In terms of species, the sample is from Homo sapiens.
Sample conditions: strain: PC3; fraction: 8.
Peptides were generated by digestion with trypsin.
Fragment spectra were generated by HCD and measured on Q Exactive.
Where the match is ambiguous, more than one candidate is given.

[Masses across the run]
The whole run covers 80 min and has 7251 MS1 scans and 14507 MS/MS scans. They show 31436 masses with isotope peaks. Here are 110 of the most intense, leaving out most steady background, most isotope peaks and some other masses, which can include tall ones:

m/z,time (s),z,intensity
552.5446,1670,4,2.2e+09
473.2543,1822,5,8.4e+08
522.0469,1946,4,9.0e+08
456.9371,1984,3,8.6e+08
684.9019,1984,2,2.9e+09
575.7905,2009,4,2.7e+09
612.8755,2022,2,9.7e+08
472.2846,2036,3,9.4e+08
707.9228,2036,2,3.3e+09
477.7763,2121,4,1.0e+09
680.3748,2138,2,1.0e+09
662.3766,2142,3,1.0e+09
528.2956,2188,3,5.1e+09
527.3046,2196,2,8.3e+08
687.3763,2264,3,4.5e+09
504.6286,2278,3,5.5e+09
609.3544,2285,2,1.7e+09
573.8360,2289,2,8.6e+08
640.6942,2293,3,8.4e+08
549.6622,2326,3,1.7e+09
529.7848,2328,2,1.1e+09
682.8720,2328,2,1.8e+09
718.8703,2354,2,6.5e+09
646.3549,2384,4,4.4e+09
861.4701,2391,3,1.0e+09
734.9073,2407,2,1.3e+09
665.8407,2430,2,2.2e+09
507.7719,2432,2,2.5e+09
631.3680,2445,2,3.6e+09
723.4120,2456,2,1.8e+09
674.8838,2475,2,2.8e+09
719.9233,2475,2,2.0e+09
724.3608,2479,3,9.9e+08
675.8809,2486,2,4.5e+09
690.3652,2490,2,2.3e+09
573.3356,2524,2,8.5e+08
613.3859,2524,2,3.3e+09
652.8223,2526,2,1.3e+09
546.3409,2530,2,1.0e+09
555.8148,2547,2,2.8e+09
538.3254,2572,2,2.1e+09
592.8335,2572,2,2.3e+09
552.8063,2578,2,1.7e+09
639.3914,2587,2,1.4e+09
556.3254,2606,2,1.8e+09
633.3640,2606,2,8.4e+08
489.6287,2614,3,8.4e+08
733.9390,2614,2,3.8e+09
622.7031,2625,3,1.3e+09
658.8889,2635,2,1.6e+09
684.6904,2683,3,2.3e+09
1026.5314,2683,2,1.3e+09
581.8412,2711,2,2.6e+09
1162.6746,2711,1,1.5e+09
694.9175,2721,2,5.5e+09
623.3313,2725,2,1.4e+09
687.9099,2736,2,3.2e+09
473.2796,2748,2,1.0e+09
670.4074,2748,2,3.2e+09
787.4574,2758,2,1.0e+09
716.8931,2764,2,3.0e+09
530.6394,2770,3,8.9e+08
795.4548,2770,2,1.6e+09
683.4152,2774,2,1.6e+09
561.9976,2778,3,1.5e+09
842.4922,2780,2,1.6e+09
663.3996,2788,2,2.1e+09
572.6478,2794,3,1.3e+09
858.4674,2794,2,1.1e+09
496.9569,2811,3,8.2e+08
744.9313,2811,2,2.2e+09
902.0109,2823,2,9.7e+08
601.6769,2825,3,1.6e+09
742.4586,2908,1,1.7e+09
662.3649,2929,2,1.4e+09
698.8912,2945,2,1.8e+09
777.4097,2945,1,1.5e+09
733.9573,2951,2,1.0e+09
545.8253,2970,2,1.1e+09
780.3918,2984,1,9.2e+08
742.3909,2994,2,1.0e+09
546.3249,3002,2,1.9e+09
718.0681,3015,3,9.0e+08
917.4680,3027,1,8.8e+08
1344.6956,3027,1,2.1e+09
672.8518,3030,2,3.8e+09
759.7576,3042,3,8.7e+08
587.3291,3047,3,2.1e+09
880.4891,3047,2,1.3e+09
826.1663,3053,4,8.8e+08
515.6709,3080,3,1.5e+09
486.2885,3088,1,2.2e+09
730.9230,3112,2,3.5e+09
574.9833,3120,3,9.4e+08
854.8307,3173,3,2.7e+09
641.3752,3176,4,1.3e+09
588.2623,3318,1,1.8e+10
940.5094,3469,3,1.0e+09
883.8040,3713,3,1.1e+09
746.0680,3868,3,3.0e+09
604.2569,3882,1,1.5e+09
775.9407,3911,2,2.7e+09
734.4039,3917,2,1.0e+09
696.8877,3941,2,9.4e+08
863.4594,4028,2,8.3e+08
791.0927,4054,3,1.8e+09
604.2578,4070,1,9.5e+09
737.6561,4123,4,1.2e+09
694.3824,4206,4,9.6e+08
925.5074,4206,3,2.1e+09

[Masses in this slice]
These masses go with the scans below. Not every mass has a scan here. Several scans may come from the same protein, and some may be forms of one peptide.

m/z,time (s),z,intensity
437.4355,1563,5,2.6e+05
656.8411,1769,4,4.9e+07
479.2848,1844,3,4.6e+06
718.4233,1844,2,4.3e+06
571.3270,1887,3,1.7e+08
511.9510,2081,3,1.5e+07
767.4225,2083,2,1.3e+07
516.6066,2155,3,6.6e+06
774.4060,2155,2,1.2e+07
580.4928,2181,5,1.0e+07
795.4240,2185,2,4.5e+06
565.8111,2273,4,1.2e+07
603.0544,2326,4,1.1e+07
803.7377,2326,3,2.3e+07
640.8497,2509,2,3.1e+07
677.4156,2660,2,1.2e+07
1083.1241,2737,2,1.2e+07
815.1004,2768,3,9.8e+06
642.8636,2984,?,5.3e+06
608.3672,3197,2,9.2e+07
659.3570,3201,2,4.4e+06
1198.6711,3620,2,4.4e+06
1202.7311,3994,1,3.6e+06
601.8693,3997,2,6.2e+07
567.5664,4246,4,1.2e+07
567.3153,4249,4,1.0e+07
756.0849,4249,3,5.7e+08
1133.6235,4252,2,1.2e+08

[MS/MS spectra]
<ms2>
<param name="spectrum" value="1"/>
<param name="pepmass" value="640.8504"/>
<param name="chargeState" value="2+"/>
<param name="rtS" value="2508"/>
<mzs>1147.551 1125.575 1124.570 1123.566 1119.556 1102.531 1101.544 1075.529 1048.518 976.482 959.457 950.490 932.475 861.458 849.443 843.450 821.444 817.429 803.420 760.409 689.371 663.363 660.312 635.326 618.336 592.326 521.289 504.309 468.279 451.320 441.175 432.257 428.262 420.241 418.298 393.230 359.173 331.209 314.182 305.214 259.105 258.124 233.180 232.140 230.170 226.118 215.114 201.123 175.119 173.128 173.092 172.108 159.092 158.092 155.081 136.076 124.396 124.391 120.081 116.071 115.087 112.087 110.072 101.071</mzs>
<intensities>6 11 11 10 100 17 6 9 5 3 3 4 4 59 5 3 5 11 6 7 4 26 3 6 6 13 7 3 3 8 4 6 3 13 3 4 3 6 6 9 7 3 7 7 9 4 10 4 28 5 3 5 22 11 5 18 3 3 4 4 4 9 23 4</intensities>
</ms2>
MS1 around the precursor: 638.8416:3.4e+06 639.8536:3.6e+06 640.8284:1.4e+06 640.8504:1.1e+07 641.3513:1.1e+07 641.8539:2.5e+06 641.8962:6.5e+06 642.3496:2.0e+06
Explained peaks: 175.119 -> y(1); 232.140 -> y(2); 331.209 -> y(3); 432.257 -> y(4); 618.336 -> y(5); 689.371 -> y(6); 760.409 -> y(7); 861.458 -> y(8); 420.241 -> b(1); 521.289 -> b(2); 592.326 -> b(3); 663.363 -> b(4); 849.443 -> b(5); 950.490 -> b(6); 158.092 -> y(1)-NH3; 215.114 -> y(2)-NH3; 314.182 -> y(3)-NH3; 843.450 -> y(8)-H2O; 932.475 -> b(6)-H2O; 821.444 -> a(5); 359.173 -> AWT internal; 112.087 -> imm R-NH3; 159.092 -> imm W; 305.214 -> cleaved tag
Candidate sequences: {"(+304.21)-DTAAWTVGR": 0.99}
From: Importin subunit beta-1 (KPNB1, Q14974)

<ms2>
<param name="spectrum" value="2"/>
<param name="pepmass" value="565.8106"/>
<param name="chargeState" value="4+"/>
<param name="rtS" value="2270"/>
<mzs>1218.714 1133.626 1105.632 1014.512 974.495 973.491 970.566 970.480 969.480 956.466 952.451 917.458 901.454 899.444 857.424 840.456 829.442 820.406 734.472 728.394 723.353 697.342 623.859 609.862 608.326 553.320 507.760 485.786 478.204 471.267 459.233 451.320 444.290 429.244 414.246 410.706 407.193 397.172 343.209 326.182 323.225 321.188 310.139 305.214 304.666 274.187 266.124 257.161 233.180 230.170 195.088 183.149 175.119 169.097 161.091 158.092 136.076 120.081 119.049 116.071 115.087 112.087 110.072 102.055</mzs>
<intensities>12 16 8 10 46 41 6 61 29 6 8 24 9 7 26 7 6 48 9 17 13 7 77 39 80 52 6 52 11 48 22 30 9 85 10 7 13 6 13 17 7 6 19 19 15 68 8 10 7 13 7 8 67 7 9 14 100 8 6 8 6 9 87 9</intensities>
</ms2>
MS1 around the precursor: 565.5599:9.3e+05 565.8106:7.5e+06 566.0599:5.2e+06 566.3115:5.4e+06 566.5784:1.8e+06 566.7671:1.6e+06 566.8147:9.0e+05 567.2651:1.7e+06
Explained peaks: 175.119 -> y(1); 343.209 -> y(3); 414.246 -> y(4); 471.267 -> y(5); 608.326 -> y(6); 304.666 -> y(6)²⁺; 723.353 -> y(7); 820.406 -> y(8); 410.706 -> y(8)²⁺; 917.458 -> y(9); 459.233 -> y(9)²⁺; 1014.512 -> y(10); 507.760 -> y(10)²⁺; 429.244 -> b(5)²⁺; 970.566 -> b(6); 485.786 -> b(6)²⁺; 1133.626 -> b(7); 623.859 -> b(8)²⁺; 158.092 -> y(1)-NH3; 326.182 -> y(3)-NH3; 899.444 -> y(9)-H2O; 840.456 -> b(5)-NH3; 1105.632 -> a(7); 169.097 -> AP internal; 195.088 -> HG internal; 266.124 -> HGA internal; 310.139 -> PPD internal; 397.172 -> PPSD internal; 407.193 -> PPPD internal; 478.204 -> PDHGA internal; 110.072 -> imm H; 112.087 -> imm R-NH3; 136.076 -> imm Y; 305.214 -> cleaved tag
Candidate sequences: {"(+304.21)-RPPSDLYLPPPDHGAPAR": 0.99}
From: Nuclear receptor corepressor 2 (NCOR2, Q9Y618)

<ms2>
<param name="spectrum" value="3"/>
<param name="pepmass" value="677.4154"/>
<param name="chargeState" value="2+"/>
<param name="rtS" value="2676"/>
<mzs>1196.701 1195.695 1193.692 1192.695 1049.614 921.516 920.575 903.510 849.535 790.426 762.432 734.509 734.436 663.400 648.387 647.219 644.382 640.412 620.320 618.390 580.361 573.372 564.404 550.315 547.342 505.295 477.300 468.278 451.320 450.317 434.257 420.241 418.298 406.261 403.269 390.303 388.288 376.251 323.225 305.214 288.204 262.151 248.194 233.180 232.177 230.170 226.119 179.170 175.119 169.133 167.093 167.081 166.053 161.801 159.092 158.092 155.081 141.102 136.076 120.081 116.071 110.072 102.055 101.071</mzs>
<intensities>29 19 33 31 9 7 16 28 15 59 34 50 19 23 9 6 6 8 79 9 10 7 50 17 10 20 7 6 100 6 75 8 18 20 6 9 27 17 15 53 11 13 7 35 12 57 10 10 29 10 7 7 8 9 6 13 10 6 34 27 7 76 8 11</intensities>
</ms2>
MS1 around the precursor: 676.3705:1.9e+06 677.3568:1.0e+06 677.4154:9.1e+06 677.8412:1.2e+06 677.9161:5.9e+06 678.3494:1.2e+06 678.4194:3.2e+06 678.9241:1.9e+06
Explained peaks: 451.320 -> y(1); 564.404 -> y(2); 734.509 -> y(4); 849.535 -> y(5); 920.575 -> y(6); 434.257 -> b(1); 505.295 -> b(2); 620.320 -> b(3); 790.426 -> b(5); 903.510 -> b(6); 406.261 -> a(1); 477.300 -> a(2); 762.432 -> a(5); 102.055 -> imm E; 305.214 -> cleaved tag
Candidate sequences: {"(+304.21)-EADGILK(+304.21)": 0.45}

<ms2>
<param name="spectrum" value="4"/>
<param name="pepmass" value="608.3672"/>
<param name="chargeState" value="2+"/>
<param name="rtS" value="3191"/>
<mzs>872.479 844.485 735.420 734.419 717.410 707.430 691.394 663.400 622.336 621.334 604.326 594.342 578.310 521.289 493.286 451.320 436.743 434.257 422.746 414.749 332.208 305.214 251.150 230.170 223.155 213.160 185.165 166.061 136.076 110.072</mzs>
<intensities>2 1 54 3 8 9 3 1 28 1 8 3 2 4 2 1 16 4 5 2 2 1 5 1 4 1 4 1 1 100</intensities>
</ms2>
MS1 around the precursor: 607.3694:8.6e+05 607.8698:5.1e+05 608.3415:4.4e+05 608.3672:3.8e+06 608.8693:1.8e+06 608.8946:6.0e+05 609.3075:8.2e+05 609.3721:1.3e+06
Explained peaks: 434.257 -> b(1); 521.289 -> b(2); 622.336 -> b(3); 735.420 -> b(4); 872.479 -> b(5); 436.743 -> b(5)²⁺; 493.286 -> b(6)²⁺; 213.160 -> y(2)-H2O; 604.326 -> b(3)-H2O; 717.410 -> b(4)-H2O; 594.342 -> a(3); 707.430 -> a(4); 844.485 -> a(5); 223.155 -> LH-CO internal; 251.150 -> LH internal; 110.072 -> imm H; 305.214 -> cleaved tag
Candidate sequences: {"(+304.21)-ESTLHLVL": 0.98}
From: Ubiquitin-ribosomal protein eL40 fusion protein (UBA52, P62987) (or a close relative)

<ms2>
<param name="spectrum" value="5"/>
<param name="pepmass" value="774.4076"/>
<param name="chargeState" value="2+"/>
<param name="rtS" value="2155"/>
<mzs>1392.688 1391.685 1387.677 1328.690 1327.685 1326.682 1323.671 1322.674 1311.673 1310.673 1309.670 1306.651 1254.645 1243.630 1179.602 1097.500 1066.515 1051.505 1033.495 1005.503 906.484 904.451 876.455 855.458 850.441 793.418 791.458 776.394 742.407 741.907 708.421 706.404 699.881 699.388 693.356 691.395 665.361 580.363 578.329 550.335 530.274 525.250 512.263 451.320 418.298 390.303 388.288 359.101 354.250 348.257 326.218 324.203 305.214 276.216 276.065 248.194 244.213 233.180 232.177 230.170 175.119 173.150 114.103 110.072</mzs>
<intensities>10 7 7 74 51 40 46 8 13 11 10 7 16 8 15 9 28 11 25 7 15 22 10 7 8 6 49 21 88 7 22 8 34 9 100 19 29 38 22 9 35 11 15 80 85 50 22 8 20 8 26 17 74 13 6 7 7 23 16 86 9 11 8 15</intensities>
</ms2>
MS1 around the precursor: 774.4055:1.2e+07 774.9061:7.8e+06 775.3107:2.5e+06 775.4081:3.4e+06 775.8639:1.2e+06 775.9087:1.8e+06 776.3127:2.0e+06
Explained peaks: 451.320 -> y(1); 580.363 -> y(2); 708.421 -> y(3); 855.458 -> y(4); 418.298 -> b(1); 578.329 -> b(2); 693.356 -> b(3); 1097.500 -> b(6); 691.395 -> y(3)-NH3; 791.458 -> y(4)-CH4SO; 906.484 -> y(5)-CH4SO; 1066.515 -> y(6)-CH4SO; 776.394 -> b(4)-CH4SO; 904.451 -> b(5)-CH4SO; 1033.495 -> b(6)-CH4SO; 390.303 -> a(1); 550.335 -> a(2); 665.361 -> a(3); 742.407 -> p-CH4SO²⁺; 305.214 -> cleaved tag
Candidate sequences: {"(+304.21)-LC(+57.02)DM(+15.99)QEK(+304.21)": 0.99}
From: Isochorismatase domain-containing protein 2 (ISOC2, Q96AB3)

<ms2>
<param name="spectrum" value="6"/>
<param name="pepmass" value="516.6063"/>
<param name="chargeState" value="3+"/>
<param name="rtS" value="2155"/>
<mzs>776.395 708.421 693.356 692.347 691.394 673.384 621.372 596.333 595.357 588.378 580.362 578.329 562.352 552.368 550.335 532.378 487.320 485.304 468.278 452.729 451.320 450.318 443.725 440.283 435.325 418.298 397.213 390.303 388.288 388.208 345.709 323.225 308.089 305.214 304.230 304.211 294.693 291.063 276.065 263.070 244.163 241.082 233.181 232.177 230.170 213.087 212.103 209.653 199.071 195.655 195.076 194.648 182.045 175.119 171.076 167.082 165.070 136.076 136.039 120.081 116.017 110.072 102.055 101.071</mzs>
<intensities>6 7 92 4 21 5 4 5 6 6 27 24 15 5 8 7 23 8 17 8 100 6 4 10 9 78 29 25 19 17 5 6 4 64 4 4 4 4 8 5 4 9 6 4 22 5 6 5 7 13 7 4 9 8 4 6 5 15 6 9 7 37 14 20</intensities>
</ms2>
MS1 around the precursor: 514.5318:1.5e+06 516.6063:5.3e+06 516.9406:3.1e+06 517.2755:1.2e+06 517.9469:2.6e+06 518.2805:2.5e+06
Same neutral mass as scan 5, in a different charge state and at about the same time. Recurring here: scan 5's b(1), b(2), b(3), y(1), y(2) and y(3).
Explained peaks: 451.320 -> y(1); 580.362 -> y(2); 708.421 -> y(3); 418.298 -> b(1); 578.329 -> b(2); 693.356 -> b(3); 562.352 -> y(2)-H2O; 691.394 -> y(3)-NH3; 345.709 -> y(3)-H2O²⁺; 776.395 -> b(4)-CH4SO; 390.303 -> a(1); 550.335 -> a(2); 263.070 -> DM(+15.99) internal; 276.065 -> C(+57.02)D internal; 101.071 -> imm Q; 102.055 -> imm E; 305.214 -> cleaved tag
Candidate sequences: {"(+304.21)-LC(+57.02)DM(+15.99)QEK(+304.21)": 0.99}
From: Isochorismatase domain-containing protein 2 (ISOC2, Q96AB3)

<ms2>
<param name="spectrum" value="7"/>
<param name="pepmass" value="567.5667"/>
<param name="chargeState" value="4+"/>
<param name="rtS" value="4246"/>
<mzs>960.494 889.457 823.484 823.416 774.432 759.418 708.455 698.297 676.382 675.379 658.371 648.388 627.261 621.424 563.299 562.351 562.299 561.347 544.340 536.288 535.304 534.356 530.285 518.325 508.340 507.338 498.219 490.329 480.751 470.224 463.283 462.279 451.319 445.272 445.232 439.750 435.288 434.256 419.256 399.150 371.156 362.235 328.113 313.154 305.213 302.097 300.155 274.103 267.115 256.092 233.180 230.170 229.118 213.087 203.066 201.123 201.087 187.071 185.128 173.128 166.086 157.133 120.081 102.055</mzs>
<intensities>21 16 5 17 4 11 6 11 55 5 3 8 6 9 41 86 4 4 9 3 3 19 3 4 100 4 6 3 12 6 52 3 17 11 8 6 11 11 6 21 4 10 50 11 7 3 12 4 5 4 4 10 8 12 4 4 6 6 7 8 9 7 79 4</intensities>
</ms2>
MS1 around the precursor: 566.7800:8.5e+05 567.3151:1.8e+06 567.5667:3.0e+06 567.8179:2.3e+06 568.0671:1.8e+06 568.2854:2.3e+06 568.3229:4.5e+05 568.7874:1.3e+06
Explained peaks: 451.319 -> y(1); 508.340 -> y(2); 621.424 -> y(3); 708.455 -> y(4); 823.484 -> y(5); 362.235 -> b(1); 463.283 -> b(2); 562.351 -> b(3); 774.432 -> b(5); 889.457 -> b(6); 960.494 -> b(7); 490.329 -> y(2)-H2O; 445.272 -> b(2)-H2O; 544.340 -> b(3)-H2O; 435.288 -> a(2); 534.356 -> a(3); 157.133 -> AL-CO internal; 173.128 -> TV-CO internal; 185.128 -> AL internal; 187.071 -> DA internal; 201.087 -> EA internal; 201.123 -> TV internal; 203.066 -> DS internal; 213.087 -> PD internal; 229.118 -> VE internal; 256.092 -> ADS-H2O internal; 274.103 -> ADS internal; 300.155 -> AVE internal; 302.097 -> DDA internal; 328.113 -> PDD internal; 399.150 -> PDDA internal; 498.219 -> PDDAV internal; 627.261 -> PDDAVE internal; 102.055 -> imm E; 305.213 -> cleaved tag
Candidate sequences: {"(+304.21)-GTVPDDAVEALADSLGK(+304.21) via the M+1 peak": 0.99}
From: Isoform 5 of Calpastatin (CAST, P20810-5) (or a close relative)

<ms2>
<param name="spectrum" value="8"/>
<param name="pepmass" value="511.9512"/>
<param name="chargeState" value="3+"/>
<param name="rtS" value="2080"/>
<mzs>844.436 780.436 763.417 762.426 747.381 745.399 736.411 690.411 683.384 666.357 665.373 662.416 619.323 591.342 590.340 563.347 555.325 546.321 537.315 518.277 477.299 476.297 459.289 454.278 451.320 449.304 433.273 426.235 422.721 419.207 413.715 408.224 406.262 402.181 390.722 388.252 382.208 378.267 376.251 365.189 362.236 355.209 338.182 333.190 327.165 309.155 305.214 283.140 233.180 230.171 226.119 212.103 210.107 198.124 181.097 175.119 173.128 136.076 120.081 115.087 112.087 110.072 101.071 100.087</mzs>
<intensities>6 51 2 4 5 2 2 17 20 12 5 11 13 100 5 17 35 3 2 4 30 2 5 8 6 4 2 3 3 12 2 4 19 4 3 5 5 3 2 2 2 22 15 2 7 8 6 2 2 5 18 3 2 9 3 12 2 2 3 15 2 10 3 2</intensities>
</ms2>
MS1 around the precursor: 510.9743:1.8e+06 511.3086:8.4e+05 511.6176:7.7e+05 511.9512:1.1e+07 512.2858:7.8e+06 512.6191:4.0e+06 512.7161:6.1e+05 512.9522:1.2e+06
Explained peaks: 175.119 -> y(1); 419.207 -> y(3); 210.107 -> y(3)²⁺; 518.277 -> y(4); 619.323 -> y(5); 747.381 -> y(6); 844.436 -> y(7); 422.721 -> y(7)²⁺; 406.262 -> b(1); 477.299 -> b(2); 591.342 -> b(3); 690.411 -> b(4); 355.209 -> y(3)-CH4SO; 402.181 -> y(3)-NH3; 454.278 -> y(4)-CH4SO; 555.325 -> y(5)-CH4SO; 683.384 -> y(6)-CH4SO; 365.189 -> y(6)-H2O²⁺; 780.436 -> y(7)-CH4SO; 390.722 -> y(7)-CH4SO²⁺; 413.715 -> y(7)-H2O²⁺; 459.289 -> b(2)-H2O; 378.267 -> a(1); 449.304 -> a(2); 563.347 -> a(3); 662.416 -> a(4); 198.124 -> PQ-CO internal; 226.119 -> PQ internal; 309.155 -> PQT-H2O internal; 327.165 -> PQT internal; 382.208 -> ANVP internal; 426.235 -> VPQT internal; 101.071 -> imm Q; 112.087 -> imm R-NH3; 305.214 -> cleaved tag
Candidate sequences: {"(+304.21)-TANVPQTVPM(+15.99)R": 0.99}
From: Transcriptional coactivator YAP1 (YAP1, P46937)

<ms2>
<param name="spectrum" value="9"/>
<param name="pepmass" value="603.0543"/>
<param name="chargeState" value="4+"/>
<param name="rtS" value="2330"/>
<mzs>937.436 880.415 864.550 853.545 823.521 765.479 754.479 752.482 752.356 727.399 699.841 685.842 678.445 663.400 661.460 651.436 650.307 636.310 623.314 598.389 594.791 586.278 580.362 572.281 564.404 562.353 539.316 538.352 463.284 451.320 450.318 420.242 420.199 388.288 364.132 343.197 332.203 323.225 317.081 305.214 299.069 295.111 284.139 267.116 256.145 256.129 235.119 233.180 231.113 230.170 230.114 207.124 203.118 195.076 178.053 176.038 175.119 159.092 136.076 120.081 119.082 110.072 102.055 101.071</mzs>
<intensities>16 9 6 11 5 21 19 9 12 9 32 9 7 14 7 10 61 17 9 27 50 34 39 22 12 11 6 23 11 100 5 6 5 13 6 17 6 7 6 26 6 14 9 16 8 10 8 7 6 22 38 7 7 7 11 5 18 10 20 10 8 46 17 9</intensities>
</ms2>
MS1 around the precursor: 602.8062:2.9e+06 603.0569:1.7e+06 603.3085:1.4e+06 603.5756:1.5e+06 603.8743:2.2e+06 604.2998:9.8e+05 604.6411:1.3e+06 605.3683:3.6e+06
Explained peaks: 451.320 -> y(1); 580.362 -> y(2); 727.399 -> y(3); 463.284 -> b(2); 623.314 -> b(3); 752.356 -> b(4); 880.415 -> b(5); 937.436 -> b(6); 586.278 -> b(8)²⁺; 650.307 -> b(9)²⁺; 699.841 -> b(10)²⁺; 562.353 -> y(2)-H2O; 663.400 -> y(3)-CH4SO; 420.199 -> QGPH internal; 101.071 -> imm Q; 102.055 -> imm E; 110.072 -> imm H; 159.092 -> imm W; 305.214 -> cleaved tag
Candidate sequences: {"(+304.21)-GTC(+57.02)EQGPHQVPWM(+15.99)EK(+304.21) via the M+1 peak": 0.98}
From: Progranulin (GRN, P28799)

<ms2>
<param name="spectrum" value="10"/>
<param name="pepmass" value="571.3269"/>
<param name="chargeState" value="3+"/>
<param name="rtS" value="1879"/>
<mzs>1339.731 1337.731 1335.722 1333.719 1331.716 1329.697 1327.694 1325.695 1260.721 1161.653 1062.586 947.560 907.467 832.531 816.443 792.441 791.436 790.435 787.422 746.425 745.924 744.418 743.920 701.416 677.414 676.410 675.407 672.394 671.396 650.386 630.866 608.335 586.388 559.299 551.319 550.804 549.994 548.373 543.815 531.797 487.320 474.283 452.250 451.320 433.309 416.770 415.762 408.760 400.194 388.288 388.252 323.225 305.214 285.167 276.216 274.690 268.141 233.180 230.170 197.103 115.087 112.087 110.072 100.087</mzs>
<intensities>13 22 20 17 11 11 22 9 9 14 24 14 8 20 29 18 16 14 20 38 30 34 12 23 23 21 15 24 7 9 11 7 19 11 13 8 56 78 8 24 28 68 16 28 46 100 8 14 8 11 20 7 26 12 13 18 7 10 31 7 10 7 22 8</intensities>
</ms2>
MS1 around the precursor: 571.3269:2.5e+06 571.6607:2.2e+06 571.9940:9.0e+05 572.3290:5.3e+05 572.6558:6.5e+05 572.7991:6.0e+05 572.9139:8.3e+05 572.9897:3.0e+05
Explained peaks: 451.320 -> y(1); 548.373 -> y(2); 274.690 -> y(2)²⁺; 677.414 -> y(3); 792.441 -> y(4); 1260.721 -> y(8); 630.866 -> y(8)²⁺; 452.250 -> b(1); 608.335 -> b(3); 433.309 -> y(1)-H2O; 543.815 -> y(6)-H2O²⁺; 746.425 -> b(4)-H2O; 549.994 -> p-CH4SO³⁺; 112.087 -> imm R-NH3; 305.214 -> cleaved tag
Candidate sequences: {"(+304.21)-M(+15.99)GVRRDEPK(+304.21)": 0.40}
From: Liprin-alpha-2 (PPFIA2, O75334), if the peptide is right

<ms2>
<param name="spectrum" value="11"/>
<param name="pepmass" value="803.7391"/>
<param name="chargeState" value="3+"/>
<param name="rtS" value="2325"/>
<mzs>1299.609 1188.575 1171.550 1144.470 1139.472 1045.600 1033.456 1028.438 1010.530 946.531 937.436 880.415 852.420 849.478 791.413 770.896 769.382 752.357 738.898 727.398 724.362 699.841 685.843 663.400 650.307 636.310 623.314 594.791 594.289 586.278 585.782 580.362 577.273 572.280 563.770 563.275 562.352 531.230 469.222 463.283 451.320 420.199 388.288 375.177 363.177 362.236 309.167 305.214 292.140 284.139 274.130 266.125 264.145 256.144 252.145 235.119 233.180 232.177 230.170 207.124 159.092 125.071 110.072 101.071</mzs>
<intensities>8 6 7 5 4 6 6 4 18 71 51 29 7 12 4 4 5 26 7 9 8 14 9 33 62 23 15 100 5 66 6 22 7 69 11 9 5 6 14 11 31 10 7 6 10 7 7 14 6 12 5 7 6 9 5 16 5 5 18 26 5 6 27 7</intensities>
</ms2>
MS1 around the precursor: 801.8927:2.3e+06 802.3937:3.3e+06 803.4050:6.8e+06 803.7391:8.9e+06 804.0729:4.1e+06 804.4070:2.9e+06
Explained peaks: 451.320 -> y(1); 580.362 -> y(2); 727.398 -> y(3); 1010.530 -> y(5); 362.236 -> b(1); 463.283 -> b(2); 623.314 -> b(3); 752.357 -> b(4); 880.415 -> b(5); 937.436 -> b(6); 1171.550 -> b(8); 586.278 -> b(8)²⁺; 1299.609 -> b(9); 650.307 -> b(9)²⁺; 699.841 -> b(10)²⁺; 562.352 -> y(2)-H2O; 663.400 -> y(3)-CH4SO; 849.478 -> y(4)-CH4SO; 946.531 -> y(5)-CH4SO; 1045.600 -> y(6)-CH4SO; 577.273 -> b(8)-H2O²⁺; 724.362 -> a(4); 852.420 -> a(5); 207.124 -> PH-CO internal; 235.119 -> PH internal; 256.144 -> PW-CO internal; 266.125 -> HQ internal; 284.139 -> PW internal; 292.140 -> GPH internal; 363.177 -> PHQ internal; 420.199 -> QGPH internal; 101.071 -> imm Q; 110.072 -> imm H; 159.092 -> imm W; 305.214 -> cleaved tag
Candidate sequences: {"(+304.21)-GTC(+57.02)EQGPHQVPWM(+15.99)EK(+304.21) via the M+1 peak": 0.99}
From: Progranulin (GRN, P28799)

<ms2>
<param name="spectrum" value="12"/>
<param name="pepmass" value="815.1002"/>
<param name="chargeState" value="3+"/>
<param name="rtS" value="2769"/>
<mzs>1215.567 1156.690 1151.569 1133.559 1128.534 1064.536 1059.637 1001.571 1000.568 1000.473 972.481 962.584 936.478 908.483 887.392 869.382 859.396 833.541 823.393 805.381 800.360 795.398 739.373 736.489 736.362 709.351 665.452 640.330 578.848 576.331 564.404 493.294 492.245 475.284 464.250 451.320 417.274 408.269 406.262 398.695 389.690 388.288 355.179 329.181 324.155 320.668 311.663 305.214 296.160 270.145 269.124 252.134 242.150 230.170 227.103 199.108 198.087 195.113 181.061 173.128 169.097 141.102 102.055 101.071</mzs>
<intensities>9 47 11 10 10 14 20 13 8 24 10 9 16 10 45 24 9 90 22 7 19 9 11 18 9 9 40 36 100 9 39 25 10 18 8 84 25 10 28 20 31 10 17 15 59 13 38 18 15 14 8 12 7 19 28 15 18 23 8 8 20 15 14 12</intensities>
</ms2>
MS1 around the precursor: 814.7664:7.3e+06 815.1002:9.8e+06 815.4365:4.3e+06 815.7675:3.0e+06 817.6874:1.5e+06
Explained peaks: 451.320 -> y(1); 564.404 -> y(2); 665.452 -> y(3); 736.489 -> y(4); 833.541 -> y(5); 417.274 -> y(5)²⁺; 962.584 -> y(6); 1059.637 -> y(7); 1156.690 -> y(8); 578.848 -> y(8)²⁺; 406.262 -> b(1); 493.294 -> b(2); 640.330 -> b(3); 800.360 -> b(4); 887.392 -> b(5); 1000.473 -> b(6); 1128.534 -> b(7); 1215.567 -> b(8); 408.269 -> y(5)-H2O²⁺; 475.284 -> b(2)-H2O; 576.331 -> b(3)-CH4SO; 736.362 -> b(4)-CH4SO; 823.393 -> b(5)-CH4SO; 869.382 -> b(5)-H2O; 936.478 -> b(6)-CH4SO; 1064.536 -> b(7)-CH4SO; 1151.569 -> b(8)-CH4SO; 859.396 -> a(5); 972.481 -> a(6); 141.102 -> AP-CO internal; 169.097 -> AP internal; 195.113 -> PP internal; 199.108 -> PE-CO internal; 227.103 -> PE internal; 242.150 -> IQ internal; 252.134 -> PAT-H2O internal; 270.145 -> PAT internal; 324.155 -> PPE internal; 329.181 -> SIQ internal; 492.245 -> PPEPA internal; 101.071 -> imm Q; 102.055 -> imm E; 305.214 -> cleaved tag
Candidate sequences: {"(+304.21)-TSM(+15.99)C(+57.02)SIQSAPPEPATLK(+304.21) via the M+1 peak": 0.99}
From: Isoform 5 of Calpastatin (CAST, P20810-5) (or a close relative)

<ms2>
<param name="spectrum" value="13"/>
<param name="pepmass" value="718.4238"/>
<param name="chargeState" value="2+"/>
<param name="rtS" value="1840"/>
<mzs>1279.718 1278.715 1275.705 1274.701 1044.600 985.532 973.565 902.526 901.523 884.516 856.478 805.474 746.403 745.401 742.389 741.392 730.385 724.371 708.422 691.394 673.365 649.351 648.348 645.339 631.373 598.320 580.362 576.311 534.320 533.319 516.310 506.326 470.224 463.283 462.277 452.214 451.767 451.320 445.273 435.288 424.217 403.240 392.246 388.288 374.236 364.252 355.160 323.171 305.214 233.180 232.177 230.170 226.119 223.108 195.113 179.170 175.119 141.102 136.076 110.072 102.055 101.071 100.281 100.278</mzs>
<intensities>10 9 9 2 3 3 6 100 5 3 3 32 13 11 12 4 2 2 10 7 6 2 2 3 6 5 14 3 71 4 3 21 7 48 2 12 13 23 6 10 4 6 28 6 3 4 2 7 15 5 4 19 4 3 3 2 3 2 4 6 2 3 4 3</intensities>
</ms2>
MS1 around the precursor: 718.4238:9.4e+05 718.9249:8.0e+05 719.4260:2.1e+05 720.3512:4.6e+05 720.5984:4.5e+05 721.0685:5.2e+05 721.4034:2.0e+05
Explained peaks: 451.320 -> y(1); 580.362 -> y(2); 708.422 -> y(3); 805.474 -> y(4); 403.240 -> y(4)²⁺; 902.526 -> y(5); 451.767 -> y(5)²⁺; 973.565 -> y(6); 1044.600 -> y(7); 392.246 -> b(1); 463.283 -> b(2); 534.320 -> b(3); 631.373 -> b(4); 856.478 -> b(6); 985.532 -> b(7); 691.394 -> y(3)-NH3; 884.516 -> y(5)-H2O; 445.273 -> b(2)-H2O; 516.310 -> b(3)-H2O; 364.252 -> a(1); 435.288 -> a(2); 506.326 -> a(3); 195.113 -> PP internal; 226.119 -> PQ internal; 323.171 -> PPQ internal; 355.160 -> PQE internal; 452.214 -> PPQE internal; 101.071 -> imm Q; 102.055 -> imm E; 305.214 -> cleaved tag
Candidate sequences: {"(+304.21)-SAAPPQEK(+304.21)": 0.99}
From: Isoform 5 of Calpastatin (CAST, P20810-5) (or a close relative)

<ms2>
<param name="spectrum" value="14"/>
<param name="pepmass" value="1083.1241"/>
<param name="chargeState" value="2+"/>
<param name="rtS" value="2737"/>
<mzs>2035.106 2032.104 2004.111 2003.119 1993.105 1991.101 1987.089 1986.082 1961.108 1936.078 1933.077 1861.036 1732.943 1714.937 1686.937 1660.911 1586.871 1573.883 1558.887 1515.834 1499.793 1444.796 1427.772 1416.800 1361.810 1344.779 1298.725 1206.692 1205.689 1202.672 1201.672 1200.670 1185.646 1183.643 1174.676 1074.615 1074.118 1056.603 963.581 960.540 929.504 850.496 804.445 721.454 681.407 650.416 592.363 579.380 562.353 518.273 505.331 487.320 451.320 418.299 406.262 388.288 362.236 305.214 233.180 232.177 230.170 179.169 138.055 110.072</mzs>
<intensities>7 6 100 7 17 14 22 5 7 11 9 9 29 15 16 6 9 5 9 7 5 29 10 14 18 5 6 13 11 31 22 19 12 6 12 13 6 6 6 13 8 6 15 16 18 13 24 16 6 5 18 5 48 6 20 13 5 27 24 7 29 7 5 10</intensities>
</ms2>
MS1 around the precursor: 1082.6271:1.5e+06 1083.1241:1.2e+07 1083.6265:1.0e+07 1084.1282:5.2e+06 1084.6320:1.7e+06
Explained peaks: 451.320 -> y(1); 579.380 -> y(2); 650.416 -> y(3); 721.454 -> y(4); 850.496 -> y(5); 963.581 -> y(6); 1361.810 -> y(9); 681.407 -> y(9)²⁺; 1573.883 -> y(11); 1660.911 -> y(12); 406.262 -> b(1); 505.331 -> b(2); 592.363 -> b(3); 804.445 -> b(5); 960.540 -> b(6); 1202.672 -> b(8); 1444.796 -> b(10); 1515.834 -> b(11); 1586.871 -> b(12); 1714.937 -> b(13); 562.353 -> y(2)-NH3; 1344.779 -> y(9)-NH3; 487.320 -> b(2)-H2O; 1056.603 -> b(7)-NH3; 1185.646 -> b(8)-NH3; 1298.725 -> b(9)-NH3; 1427.772 -> b(10)-NH3; 1174.676 -> a(8); 1416.800 -> a(10); 1558.887 -> a(12); 1686.937 -> a(13); 1074.118 -> p-H2O²⁺; 1074.615 -> p-NH3²⁺; 305.214 -> cleaved tag
Candidate sequences: {"(+304.21)-TVSPDRLELEAAQK(+304.21)": 0.99}
From: Importin subunit beta-1 (KPNB1, Q14974)

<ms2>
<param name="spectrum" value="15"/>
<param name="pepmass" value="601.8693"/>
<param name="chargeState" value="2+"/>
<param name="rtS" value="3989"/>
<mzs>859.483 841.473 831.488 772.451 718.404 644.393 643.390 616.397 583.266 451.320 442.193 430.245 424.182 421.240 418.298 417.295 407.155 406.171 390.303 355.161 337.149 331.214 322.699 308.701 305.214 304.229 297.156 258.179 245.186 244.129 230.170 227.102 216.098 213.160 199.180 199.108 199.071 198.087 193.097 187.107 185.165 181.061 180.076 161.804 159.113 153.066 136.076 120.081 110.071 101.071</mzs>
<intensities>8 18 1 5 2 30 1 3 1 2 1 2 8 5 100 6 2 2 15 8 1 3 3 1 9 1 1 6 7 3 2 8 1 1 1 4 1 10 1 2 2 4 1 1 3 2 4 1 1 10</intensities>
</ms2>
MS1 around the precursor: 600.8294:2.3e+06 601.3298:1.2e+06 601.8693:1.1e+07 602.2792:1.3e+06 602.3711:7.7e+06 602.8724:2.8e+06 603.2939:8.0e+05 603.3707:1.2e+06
Explained peaks: 245.186 -> y(2); 418.298 -> b(1); 644.393 -> b(3); 772.451 -> b(4); 859.483 -> b(5); 841.473 -> b(5)-H2O; 390.303 -> a(1); 616.397 -> a(3); 831.488 -> a(5); 159.113 -> SV-CO internal; 185.165 -> VL-CO internal; 187.107 -> SV internal; 198.087 -> QS-H2O internal; 199.108 -> PE-CO internal; 213.160 -> VL internal; 216.098 -> QS internal; 227.102 -> PE internal; 337.149 -> PEQ-H2O internal; 355.161 -> PEQ internal; 442.193 -> PEQS internal; 101.071 -> imm Q; 305.214 -> cleaved tag
Candidate sequences: {"(+304.21)-IPEQSVLL": 0.95}
From: Aspartate aminotransferase, mitochondrial (GOT2, P00505)

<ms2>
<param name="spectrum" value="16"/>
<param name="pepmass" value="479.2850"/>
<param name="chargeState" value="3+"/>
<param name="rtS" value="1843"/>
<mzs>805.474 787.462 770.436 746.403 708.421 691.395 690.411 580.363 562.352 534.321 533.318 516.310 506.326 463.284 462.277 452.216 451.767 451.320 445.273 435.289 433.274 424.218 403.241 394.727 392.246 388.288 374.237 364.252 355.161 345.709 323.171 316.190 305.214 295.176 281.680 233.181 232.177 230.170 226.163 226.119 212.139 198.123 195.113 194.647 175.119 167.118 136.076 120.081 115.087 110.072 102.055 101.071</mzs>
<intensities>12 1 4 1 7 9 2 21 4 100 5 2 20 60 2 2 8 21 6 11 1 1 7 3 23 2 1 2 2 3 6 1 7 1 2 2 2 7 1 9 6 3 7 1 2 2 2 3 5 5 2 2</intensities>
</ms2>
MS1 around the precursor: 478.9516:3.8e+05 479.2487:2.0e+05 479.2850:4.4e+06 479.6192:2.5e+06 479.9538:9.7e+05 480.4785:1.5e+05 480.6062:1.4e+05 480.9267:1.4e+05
The same neutral mass as scan 13, at another charge and at about the same time. Shared peaks include that scan's b(2), b(3), y(1), y(2), y(3), y(4), y(4)²⁺ and y(5)²⁺.
Explained peaks: 451.320 -> y(1); 226.163 -> y(1)²⁺; 580.363 -> y(2); 708.421 -> y(3); 805.474 -> y(4); 403.241 -> y(4)²⁺; 451.767 -> y(5)²⁺; 392.246 -> b(1); 463.284 -> b(2); 534.321 -> b(3); 562.352 -> y(2)-H2O; 281.680 -> y(2)-H2O²⁺; 690.411 -> y(3)-H2O; 691.395 -> y(3)-NH3; 345.709 -> y(3)-H2O²⁺; 787.462 -> y(4)-H2O; 394.727 -> y(4)-NH3²⁺; 445.273 -> b(2)-H2O; 516.310 -> b(3)-H2O; 364.252 -> a(1); 435.289 -> a(2); 506.326 -> a(3); 167.118 -> PP-CO internal; 195.113 -> PP internal; 198.123 -> PQ-CO internal; 226.119 -> PQ internal; 323.171 -> PPQ internal; 355.161 -> PQE internal; 452.216 -> PPQE internal; 101.071 -> imm Q; 102.055 -> imm E; 305.214 -> cleaved tag
Candidate sequences: {"(+304.21)-SAAPPQEK(+304.21)": 0.99}
From: Isoform 5 of Calpastatin (CAST, P20810-5) (or a close relative)

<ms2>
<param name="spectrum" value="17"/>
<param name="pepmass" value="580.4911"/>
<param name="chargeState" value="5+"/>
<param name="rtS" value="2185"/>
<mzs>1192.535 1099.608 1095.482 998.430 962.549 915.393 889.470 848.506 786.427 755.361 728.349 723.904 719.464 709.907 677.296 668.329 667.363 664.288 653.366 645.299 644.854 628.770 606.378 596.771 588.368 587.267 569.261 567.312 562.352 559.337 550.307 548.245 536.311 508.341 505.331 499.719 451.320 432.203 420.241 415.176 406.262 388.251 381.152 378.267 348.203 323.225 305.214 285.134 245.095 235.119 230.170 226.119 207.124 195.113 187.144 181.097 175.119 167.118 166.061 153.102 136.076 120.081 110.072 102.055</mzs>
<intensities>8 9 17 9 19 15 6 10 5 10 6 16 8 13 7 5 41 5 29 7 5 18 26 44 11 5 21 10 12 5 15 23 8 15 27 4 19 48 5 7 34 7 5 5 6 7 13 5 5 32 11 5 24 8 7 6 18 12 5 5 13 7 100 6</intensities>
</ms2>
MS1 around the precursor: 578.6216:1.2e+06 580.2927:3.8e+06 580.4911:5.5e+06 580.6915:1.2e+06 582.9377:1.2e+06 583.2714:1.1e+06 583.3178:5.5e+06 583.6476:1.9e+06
Explained peaks: 175.119 -> y(1); 432.203 -> y(3); 569.261 -> y(4); 285.134 -> y(4)²⁺; 668.329 -> y(5); 755.361 -> y(6); 915.393 -> y(7); 628.770 -> y(10)²⁺; 677.296 -> y(11)²⁺; 406.262 -> b(1); 505.331 -> b(2); 606.378 -> b(3); 719.464 -> b(4); 848.506 -> b(5); 962.549 -> b(6); 1099.608 -> b(7); 550.307 -> b(7)²⁺; 667.363 -> b(9)²⁺; 723.904 -> b(10)²⁺; 415.176 -> y(3)-NH3; 998.430 -> y(8)-CH4SO; 1095.482 -> y(9)-CH4SO; 1192.535 -> y(10)-CH4SO; 596.771 -> y(10)-CH4SO²⁺; 645.299 -> y(11)-CH4SO²⁺; 588.368 -> b(3)-H2O; 378.267 -> a(1); 167.118 -> PP-CO internal; 195.113 -> PP internal; 207.124 -> HP-CO internal; 235.119 -> HP internal; 245.095 -> PM(+15.99) internal; 348.203 -> PHL internal; 381.152 -> ENH internal; 102.055 -> imm E; 110.072 -> imm H; 305.214 -> cleaved tag
Candidate sequences: {"(+304.21)-TVTIENHPHLPPPPM(+15.99)C(+57.02)SVHPC(+57.02)R via the M+2 peak": 0.95}
From: Ubiquitin-like-conjugating enzyme ATG3 (ATG3, Q9NT62)

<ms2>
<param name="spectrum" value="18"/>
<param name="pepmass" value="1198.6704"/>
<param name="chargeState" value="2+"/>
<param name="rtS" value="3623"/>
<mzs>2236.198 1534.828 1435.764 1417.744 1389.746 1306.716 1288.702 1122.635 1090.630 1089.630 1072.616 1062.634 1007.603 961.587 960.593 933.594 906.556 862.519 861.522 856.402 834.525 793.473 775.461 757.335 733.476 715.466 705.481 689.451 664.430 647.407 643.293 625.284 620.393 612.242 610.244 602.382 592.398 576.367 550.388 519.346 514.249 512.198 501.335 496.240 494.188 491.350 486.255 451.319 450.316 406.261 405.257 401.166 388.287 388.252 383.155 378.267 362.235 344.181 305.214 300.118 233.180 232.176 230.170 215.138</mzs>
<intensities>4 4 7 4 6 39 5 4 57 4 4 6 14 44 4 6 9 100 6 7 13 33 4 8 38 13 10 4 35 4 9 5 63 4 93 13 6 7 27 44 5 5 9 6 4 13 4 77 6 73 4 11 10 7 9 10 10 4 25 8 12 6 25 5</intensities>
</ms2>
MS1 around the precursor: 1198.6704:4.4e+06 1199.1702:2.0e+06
Explained peaks: 451.319 -> y(1); 550.388 -> y(2); 664.430 -> y(3); 793.473 -> y(4); 906.556 -> y(5); 1007.603 -> y(6); 1122.635 -> y(7); 1306.716 -> y(9); 1435.764 -> y(10); 1534.828 -> y(11); 406.261 -> b(1); 519.346 -> b(2); 620.393 -> b(3); 733.476 -> b(4); 862.519 -> b(5); 961.587 -> b(6); 1090.630 -> b(7); 1389.746 -> b(10); 647.407 -> y(3)-NH3; 775.461 -> y(4)-H2O; 1288.702 -> y(9)-H2O; 1417.744 -> y(10)-H2O; 501.335 -> b(2)-H2O; 602.382 -> b(3)-H2O; 715.466 -> b(4)-H2O; 1072.616 -> b(7)-H2O; 378.267 -> a(1); 491.350 -> a(2); 592.398 -> a(3); 705.481 -> a(4); 834.525 -> a(5); 933.594 -> a(6); 1062.634 -> a(7); 215.138 -> IT internal; 300.118 -> PSD internal; 344.181 -> TLE internal; 401.166 -> PSDT internal; 514.249 -> PSDTI internal; 643.293 -> PSDTIE internal; 305.214 -> cleaved tag
Candidate sequences: {"(+304.21)-TITLEVEPSDTIENVK(+304.21)": 0.99}
From: Ubiquitin-ribosomal protein eL40 fusion protein (UBA52, P62987) (or a close relative)

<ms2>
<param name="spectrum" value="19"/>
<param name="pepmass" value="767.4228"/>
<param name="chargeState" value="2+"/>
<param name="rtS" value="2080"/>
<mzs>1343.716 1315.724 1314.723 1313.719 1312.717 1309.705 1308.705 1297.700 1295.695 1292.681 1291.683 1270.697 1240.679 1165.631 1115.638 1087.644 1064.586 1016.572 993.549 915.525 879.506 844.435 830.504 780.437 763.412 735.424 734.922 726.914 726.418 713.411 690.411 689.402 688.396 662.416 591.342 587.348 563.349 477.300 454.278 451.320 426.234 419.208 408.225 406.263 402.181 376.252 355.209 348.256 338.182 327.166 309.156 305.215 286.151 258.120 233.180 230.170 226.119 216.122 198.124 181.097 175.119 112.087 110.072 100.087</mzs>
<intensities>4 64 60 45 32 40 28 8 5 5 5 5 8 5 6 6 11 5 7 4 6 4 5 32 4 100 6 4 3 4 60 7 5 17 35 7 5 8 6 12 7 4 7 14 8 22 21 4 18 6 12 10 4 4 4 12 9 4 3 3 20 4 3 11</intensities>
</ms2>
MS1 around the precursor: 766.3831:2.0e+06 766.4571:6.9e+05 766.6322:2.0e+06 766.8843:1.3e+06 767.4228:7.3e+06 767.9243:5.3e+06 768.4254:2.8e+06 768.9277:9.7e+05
The same neutral mass as scan 8, at another charge and at about the same time. Shared peaks include scan 8's b(1), b(2), b(3), b(4), y(1), y(3) and y(7).
Explained peaks: 175.119 -> y(1); 419.208 -> y(3); 844.435 -> y(7); 406.263 -> b(1); 477.300 -> b(2); 591.342 -> b(3); 690.411 -> b(4); 915.525 -> b(6); 1016.572 -> b(7); 1115.638 -> b(8); 355.209 -> y(3)-CH4SO; 402.181 -> y(3)-NH3; 454.278 -> y(4)-CH4SO; 780.437 -> y(7)-CH4SO; 879.506 -> y(8)-CH4SO; 993.549 -> y(9)-CH4SO; 1064.586 -> y(10)-CH4SO; 563.349 -> a(3); 662.416 -> a(4); 1087.644 -> a(8); 735.424 -> p-CH4SO²⁺; 112.087 -> imm R-NH3; 305.215 -> cleaved tag
Candidate sequences: {"(+304.21)-TANVPQTVPM(+15.99)R": 0.99}
From: Transcriptional coactivator YAP1 (YAP1, P46937)

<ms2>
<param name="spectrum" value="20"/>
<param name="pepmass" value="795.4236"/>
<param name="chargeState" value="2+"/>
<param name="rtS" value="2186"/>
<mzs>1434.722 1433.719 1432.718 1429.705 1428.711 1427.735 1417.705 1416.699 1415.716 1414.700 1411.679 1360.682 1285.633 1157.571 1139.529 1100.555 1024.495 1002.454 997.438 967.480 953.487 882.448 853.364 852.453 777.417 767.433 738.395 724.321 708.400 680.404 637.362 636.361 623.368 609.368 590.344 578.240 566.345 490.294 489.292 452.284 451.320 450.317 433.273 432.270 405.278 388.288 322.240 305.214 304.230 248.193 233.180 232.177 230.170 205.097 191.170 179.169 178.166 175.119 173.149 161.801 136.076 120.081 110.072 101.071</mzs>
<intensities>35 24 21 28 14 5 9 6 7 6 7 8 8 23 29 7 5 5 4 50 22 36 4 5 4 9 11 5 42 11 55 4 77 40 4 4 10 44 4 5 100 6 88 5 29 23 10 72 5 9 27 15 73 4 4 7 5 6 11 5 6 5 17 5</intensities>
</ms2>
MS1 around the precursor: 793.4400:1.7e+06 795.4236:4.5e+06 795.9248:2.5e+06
Explained peaks: 451.320 -> y(1); 566.345 -> y(2); 623.368 -> y(3); 738.395 -> y(4); 882.448 -> y(6); 953.487 -> y(7); 1100.555 -> y(8); 1157.571 -> y(9); 433.273 -> b(1); 490.294 -> b(2); 637.362 -> b(3); 708.400 -> b(4); 852.453 -> b(6); 967.480 -> b(7); 1024.495 -> b(8); 1139.529 -> b(9); 777.417 -> b(5)-H2O; 405.278 -> a(1); 609.368 -> a(3); 680.404 -> a(4); 205.097 -> GF internal; 101.071 -> imm Q; 120.081 -> imm F; 305.214 -> cleaved tag
Candidate sequences: {"(+304.21)-QGFASGDGDK(+304.21)": 0.99}
From: Aspartate aminotransferase, mitochondrial (GOT2, P00505)

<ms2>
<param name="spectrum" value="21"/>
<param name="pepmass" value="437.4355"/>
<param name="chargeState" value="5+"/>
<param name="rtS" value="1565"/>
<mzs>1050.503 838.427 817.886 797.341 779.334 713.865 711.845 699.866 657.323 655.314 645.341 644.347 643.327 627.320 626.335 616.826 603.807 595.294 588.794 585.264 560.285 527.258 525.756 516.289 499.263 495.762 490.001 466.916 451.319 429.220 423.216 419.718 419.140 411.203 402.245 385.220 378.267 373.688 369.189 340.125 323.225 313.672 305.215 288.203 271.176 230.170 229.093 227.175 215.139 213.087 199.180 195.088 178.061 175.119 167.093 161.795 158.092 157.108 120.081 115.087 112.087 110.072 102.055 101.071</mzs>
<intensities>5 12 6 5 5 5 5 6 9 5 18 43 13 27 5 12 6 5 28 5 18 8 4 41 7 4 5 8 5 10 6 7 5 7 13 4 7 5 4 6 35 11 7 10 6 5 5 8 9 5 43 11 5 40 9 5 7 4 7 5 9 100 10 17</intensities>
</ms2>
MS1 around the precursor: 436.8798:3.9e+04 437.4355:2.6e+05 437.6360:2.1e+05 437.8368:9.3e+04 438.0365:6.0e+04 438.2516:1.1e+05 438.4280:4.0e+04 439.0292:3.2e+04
Explained peaks: 175.119 -> y(1); 288.203 -> y(2); 402.245 -> y(3); 516.289 -> y(4); 644.347 -> y(5); 838.427 -> y(7); 419.718 -> y(7)²⁺; 1050.503 -> y(9); 525.756 -> y(9)²⁺; 603.807 -> y(10)²⁺; 711.845 -> y(12)²⁺; 157.108 -> y(1)-H2O; 158.092 -> y(1)-NH3; 271.176 -> y(2)-NH3; 385.220 -> y(3)-NH3; 499.263 -> y(4)-NH3; 627.320 -> y(5)-NH3; 411.203 -> y(7)-NH3²⁺; 595.294 -> y(10)-NH3²⁺; 817.886 -> y(14)-H2O²⁺; 167.093 -> GH-CO internal; 195.088 -> GH internal; 213.087 -> PD internal; 229.093 -> NN internal; 369.189 -> DRP internal; 101.071 -> imm Q; 102.055 -> imm E; 110.072 -> imm H; 112.087 -> imm R-NH3; 305.215 -> cleaved tag
Candidate sequences: {"(+304.21)-LLETTDRPDGHQNNLR": 0.99}
From: Importin subunit beta-1 (KPNB1, Q14974)

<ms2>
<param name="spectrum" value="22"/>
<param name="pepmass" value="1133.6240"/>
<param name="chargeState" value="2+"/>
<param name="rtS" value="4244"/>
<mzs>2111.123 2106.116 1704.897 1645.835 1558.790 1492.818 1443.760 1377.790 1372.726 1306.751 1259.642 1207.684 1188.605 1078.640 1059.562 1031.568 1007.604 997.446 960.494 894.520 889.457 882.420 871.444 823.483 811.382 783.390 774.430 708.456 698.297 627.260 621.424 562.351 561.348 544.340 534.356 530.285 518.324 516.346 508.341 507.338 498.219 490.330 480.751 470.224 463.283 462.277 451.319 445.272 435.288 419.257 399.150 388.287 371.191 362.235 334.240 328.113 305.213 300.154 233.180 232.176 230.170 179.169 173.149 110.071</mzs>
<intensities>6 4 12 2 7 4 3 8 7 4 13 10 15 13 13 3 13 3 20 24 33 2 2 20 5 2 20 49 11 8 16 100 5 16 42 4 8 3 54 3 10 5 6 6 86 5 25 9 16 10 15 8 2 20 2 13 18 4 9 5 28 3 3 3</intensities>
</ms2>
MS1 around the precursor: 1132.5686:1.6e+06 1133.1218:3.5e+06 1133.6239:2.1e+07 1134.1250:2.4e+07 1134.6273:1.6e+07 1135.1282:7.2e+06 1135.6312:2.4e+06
Explained peaks: 451.319 -> y(1); 508.341 -> y(2); 621.424 -> y(3); 708.456 -> y(4); 823.483 -> y(5); 894.520 -> y(6); 1007.604 -> y(7); 1078.640 -> y(8); 1207.684 -> y(9); 1306.751 -> y(10); 1377.790 -> y(11); 1492.818 -> y(12); 1704.897 -> y(14); 362.235 -> b(1); 463.283 -> b(2); 562.351 -> b(3); 774.430 -> b(5); 889.457 -> b(6); 960.494 -> b(7); 1059.562 -> b(8); 1188.605 -> b(9); 1259.642 -> b(10); 1372.726 -> b(11); 1443.760 -> b(12); 1558.790 -> b(13); 1645.835 -> b(14); 490.330 -> y(2)-H2O; 445.272 -> b(2)-H2O; 544.340 -> b(3)-H2O; 871.444 -> b(6)-H2O; 334.240 -> a(1); 435.288 -> a(2); 534.356 -> a(3); 1031.568 -> a(8); 300.154 -> AVE internal; 328.113 -> PDD internal; 371.191 -> AVEA internal; 399.150 -> PDDA internal; 498.219 -> PDDAV internal; 627.260 -> PDDAVE internal; 305.213 -> cleaved tag
Candidate sequences: {"(+304.21)-GTVPDDAVEALADSLGK(+304.21)": 0.99}
From: Isoform 5 of Calpastatin (CAST, P20810-5) (or a close relative)

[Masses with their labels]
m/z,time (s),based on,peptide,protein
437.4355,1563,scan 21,(+304.21)-LLETTDRPDGHQNNLR,KPNB1
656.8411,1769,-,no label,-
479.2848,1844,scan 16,(+304.21)-SAAPPQEK(+304.21),CAST (or a close relative)
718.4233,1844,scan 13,(+304.21)-SAAPPQEK(+304.21),CAST (or a close relative)
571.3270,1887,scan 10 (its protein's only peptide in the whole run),(+304.21)-M(+15.99)GVRRDEPK(+304.21) (only a guess),"PPFIA2, if the peptide is right (rests on one peptide)"
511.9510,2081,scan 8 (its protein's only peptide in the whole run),(+304.21)-TANVPQTVPM(+15.99)R,YAP1 (rests on one peptide)
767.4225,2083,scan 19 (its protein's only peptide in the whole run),(+304.21)-TANVPQTVPM(+15.99)R,YAP1 (rests on one peptide)
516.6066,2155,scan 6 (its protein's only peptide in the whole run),(+304.21)-LC(+57.02)DM(+15.99)QEK(+304.21),ISOC2 (rests on one peptide)
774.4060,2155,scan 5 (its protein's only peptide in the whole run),(+304.21)-LC(+57.02)DM(+15.99)QEK(+304.21),ISOC2 (rests on one peptide)
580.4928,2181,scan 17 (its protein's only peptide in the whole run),(+304.21)-TVTIENHPHLPPPPM(+15.99)C(+57.02)SVHPC(+57.02)R via the M+2 peak,ATG3 (rests on one peptide)
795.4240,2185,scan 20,(+304.21)-QGFASGDGDK(+304.21),GOT2
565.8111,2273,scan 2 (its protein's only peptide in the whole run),(+304.21)-RPPSDLYLPPPDHGAPAR,NCOR2 (rests on one peptide)
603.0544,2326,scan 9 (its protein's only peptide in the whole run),(+304.21)-GTC(+57.02)EQGPHQVPWM(+15.99)EK(+304.21) via the M+1 peak,GRN (rests on one peptide)
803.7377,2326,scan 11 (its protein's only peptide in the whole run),(+304.21)-GTC(+57.02)EQGPHQVPWM(+15.99)EK(+304.21) via the M+1 peak,GRN (rests on one peptide)
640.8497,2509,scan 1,(+304.21)-DTAAWTVGR,KPNB1
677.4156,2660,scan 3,(+304.21)-EADGILK(+304.21) (only a guess),-
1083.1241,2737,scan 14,(+304.21)-TVSPDRLELEAAQK(+304.21),KPNB1
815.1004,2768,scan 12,(+304.21)-TSM(+15.99)C(+57.02)SIQSAPPEPATLK(+304.21) via the M+1 peak,CAST (or a close relative)
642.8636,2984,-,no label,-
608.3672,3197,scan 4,(+304.21)-ESTLHLVL,UBA52 (or a close relative)
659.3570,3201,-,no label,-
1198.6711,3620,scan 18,(+304.21)-TITLEVEPSDTIENVK(+304.21),UBA52 (or a close relative)
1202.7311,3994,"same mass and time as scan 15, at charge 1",(+304.21)-IPEQSVLL,GOT2
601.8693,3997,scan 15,(+304.21)-IPEQSVLL,GOT2
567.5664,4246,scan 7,(+304.21)-GTVPDDAVEALADSLGK(+304.21) via the M+1 peak,CAST (or a close relative)
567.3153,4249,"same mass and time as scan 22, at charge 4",(+304.21)-GTVPDDAVEALADSLGK(+304.21),CAST (or a close relative)
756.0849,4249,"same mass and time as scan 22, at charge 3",(+304.21)-GTVPDDAVEALADSLGK(+304.21),CAST (or a close relative)
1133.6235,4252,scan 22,(+304.21)-GTVPDDAVEALADSLGK(+304.21),CAST (or a close relative)

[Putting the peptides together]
- Scans 1, 14 and 21: 3 peptides of Importin subunit beta-1 (KPNB1, Q14974). These scans cover residues 10-23, 426-434 and 510-525 of its 876 residues.
- Scans 4 and 18: 2 peptides of Ubiquitin-ribosomal protein eL40 fusion protein (UBA52, P62987). These scans cover residues 12-27 and 64-71 of its 128 residues. Each could also come from a close relative.
- Scans 7, 12, 13, 16 and 22: 3 peptides of Isoform 5 of Calpastatin (CAST, P20810-5). These scans cover residues 318-325 and 458-491 of its 756 residues. Each could also come from a close relative.
- Scans 15 and 20: 2 peptides of Aspartate aminotransferase, mitochondrial (GOT2, P00505). These scans cover residues 201-208 and 247-256 of its 430 residues.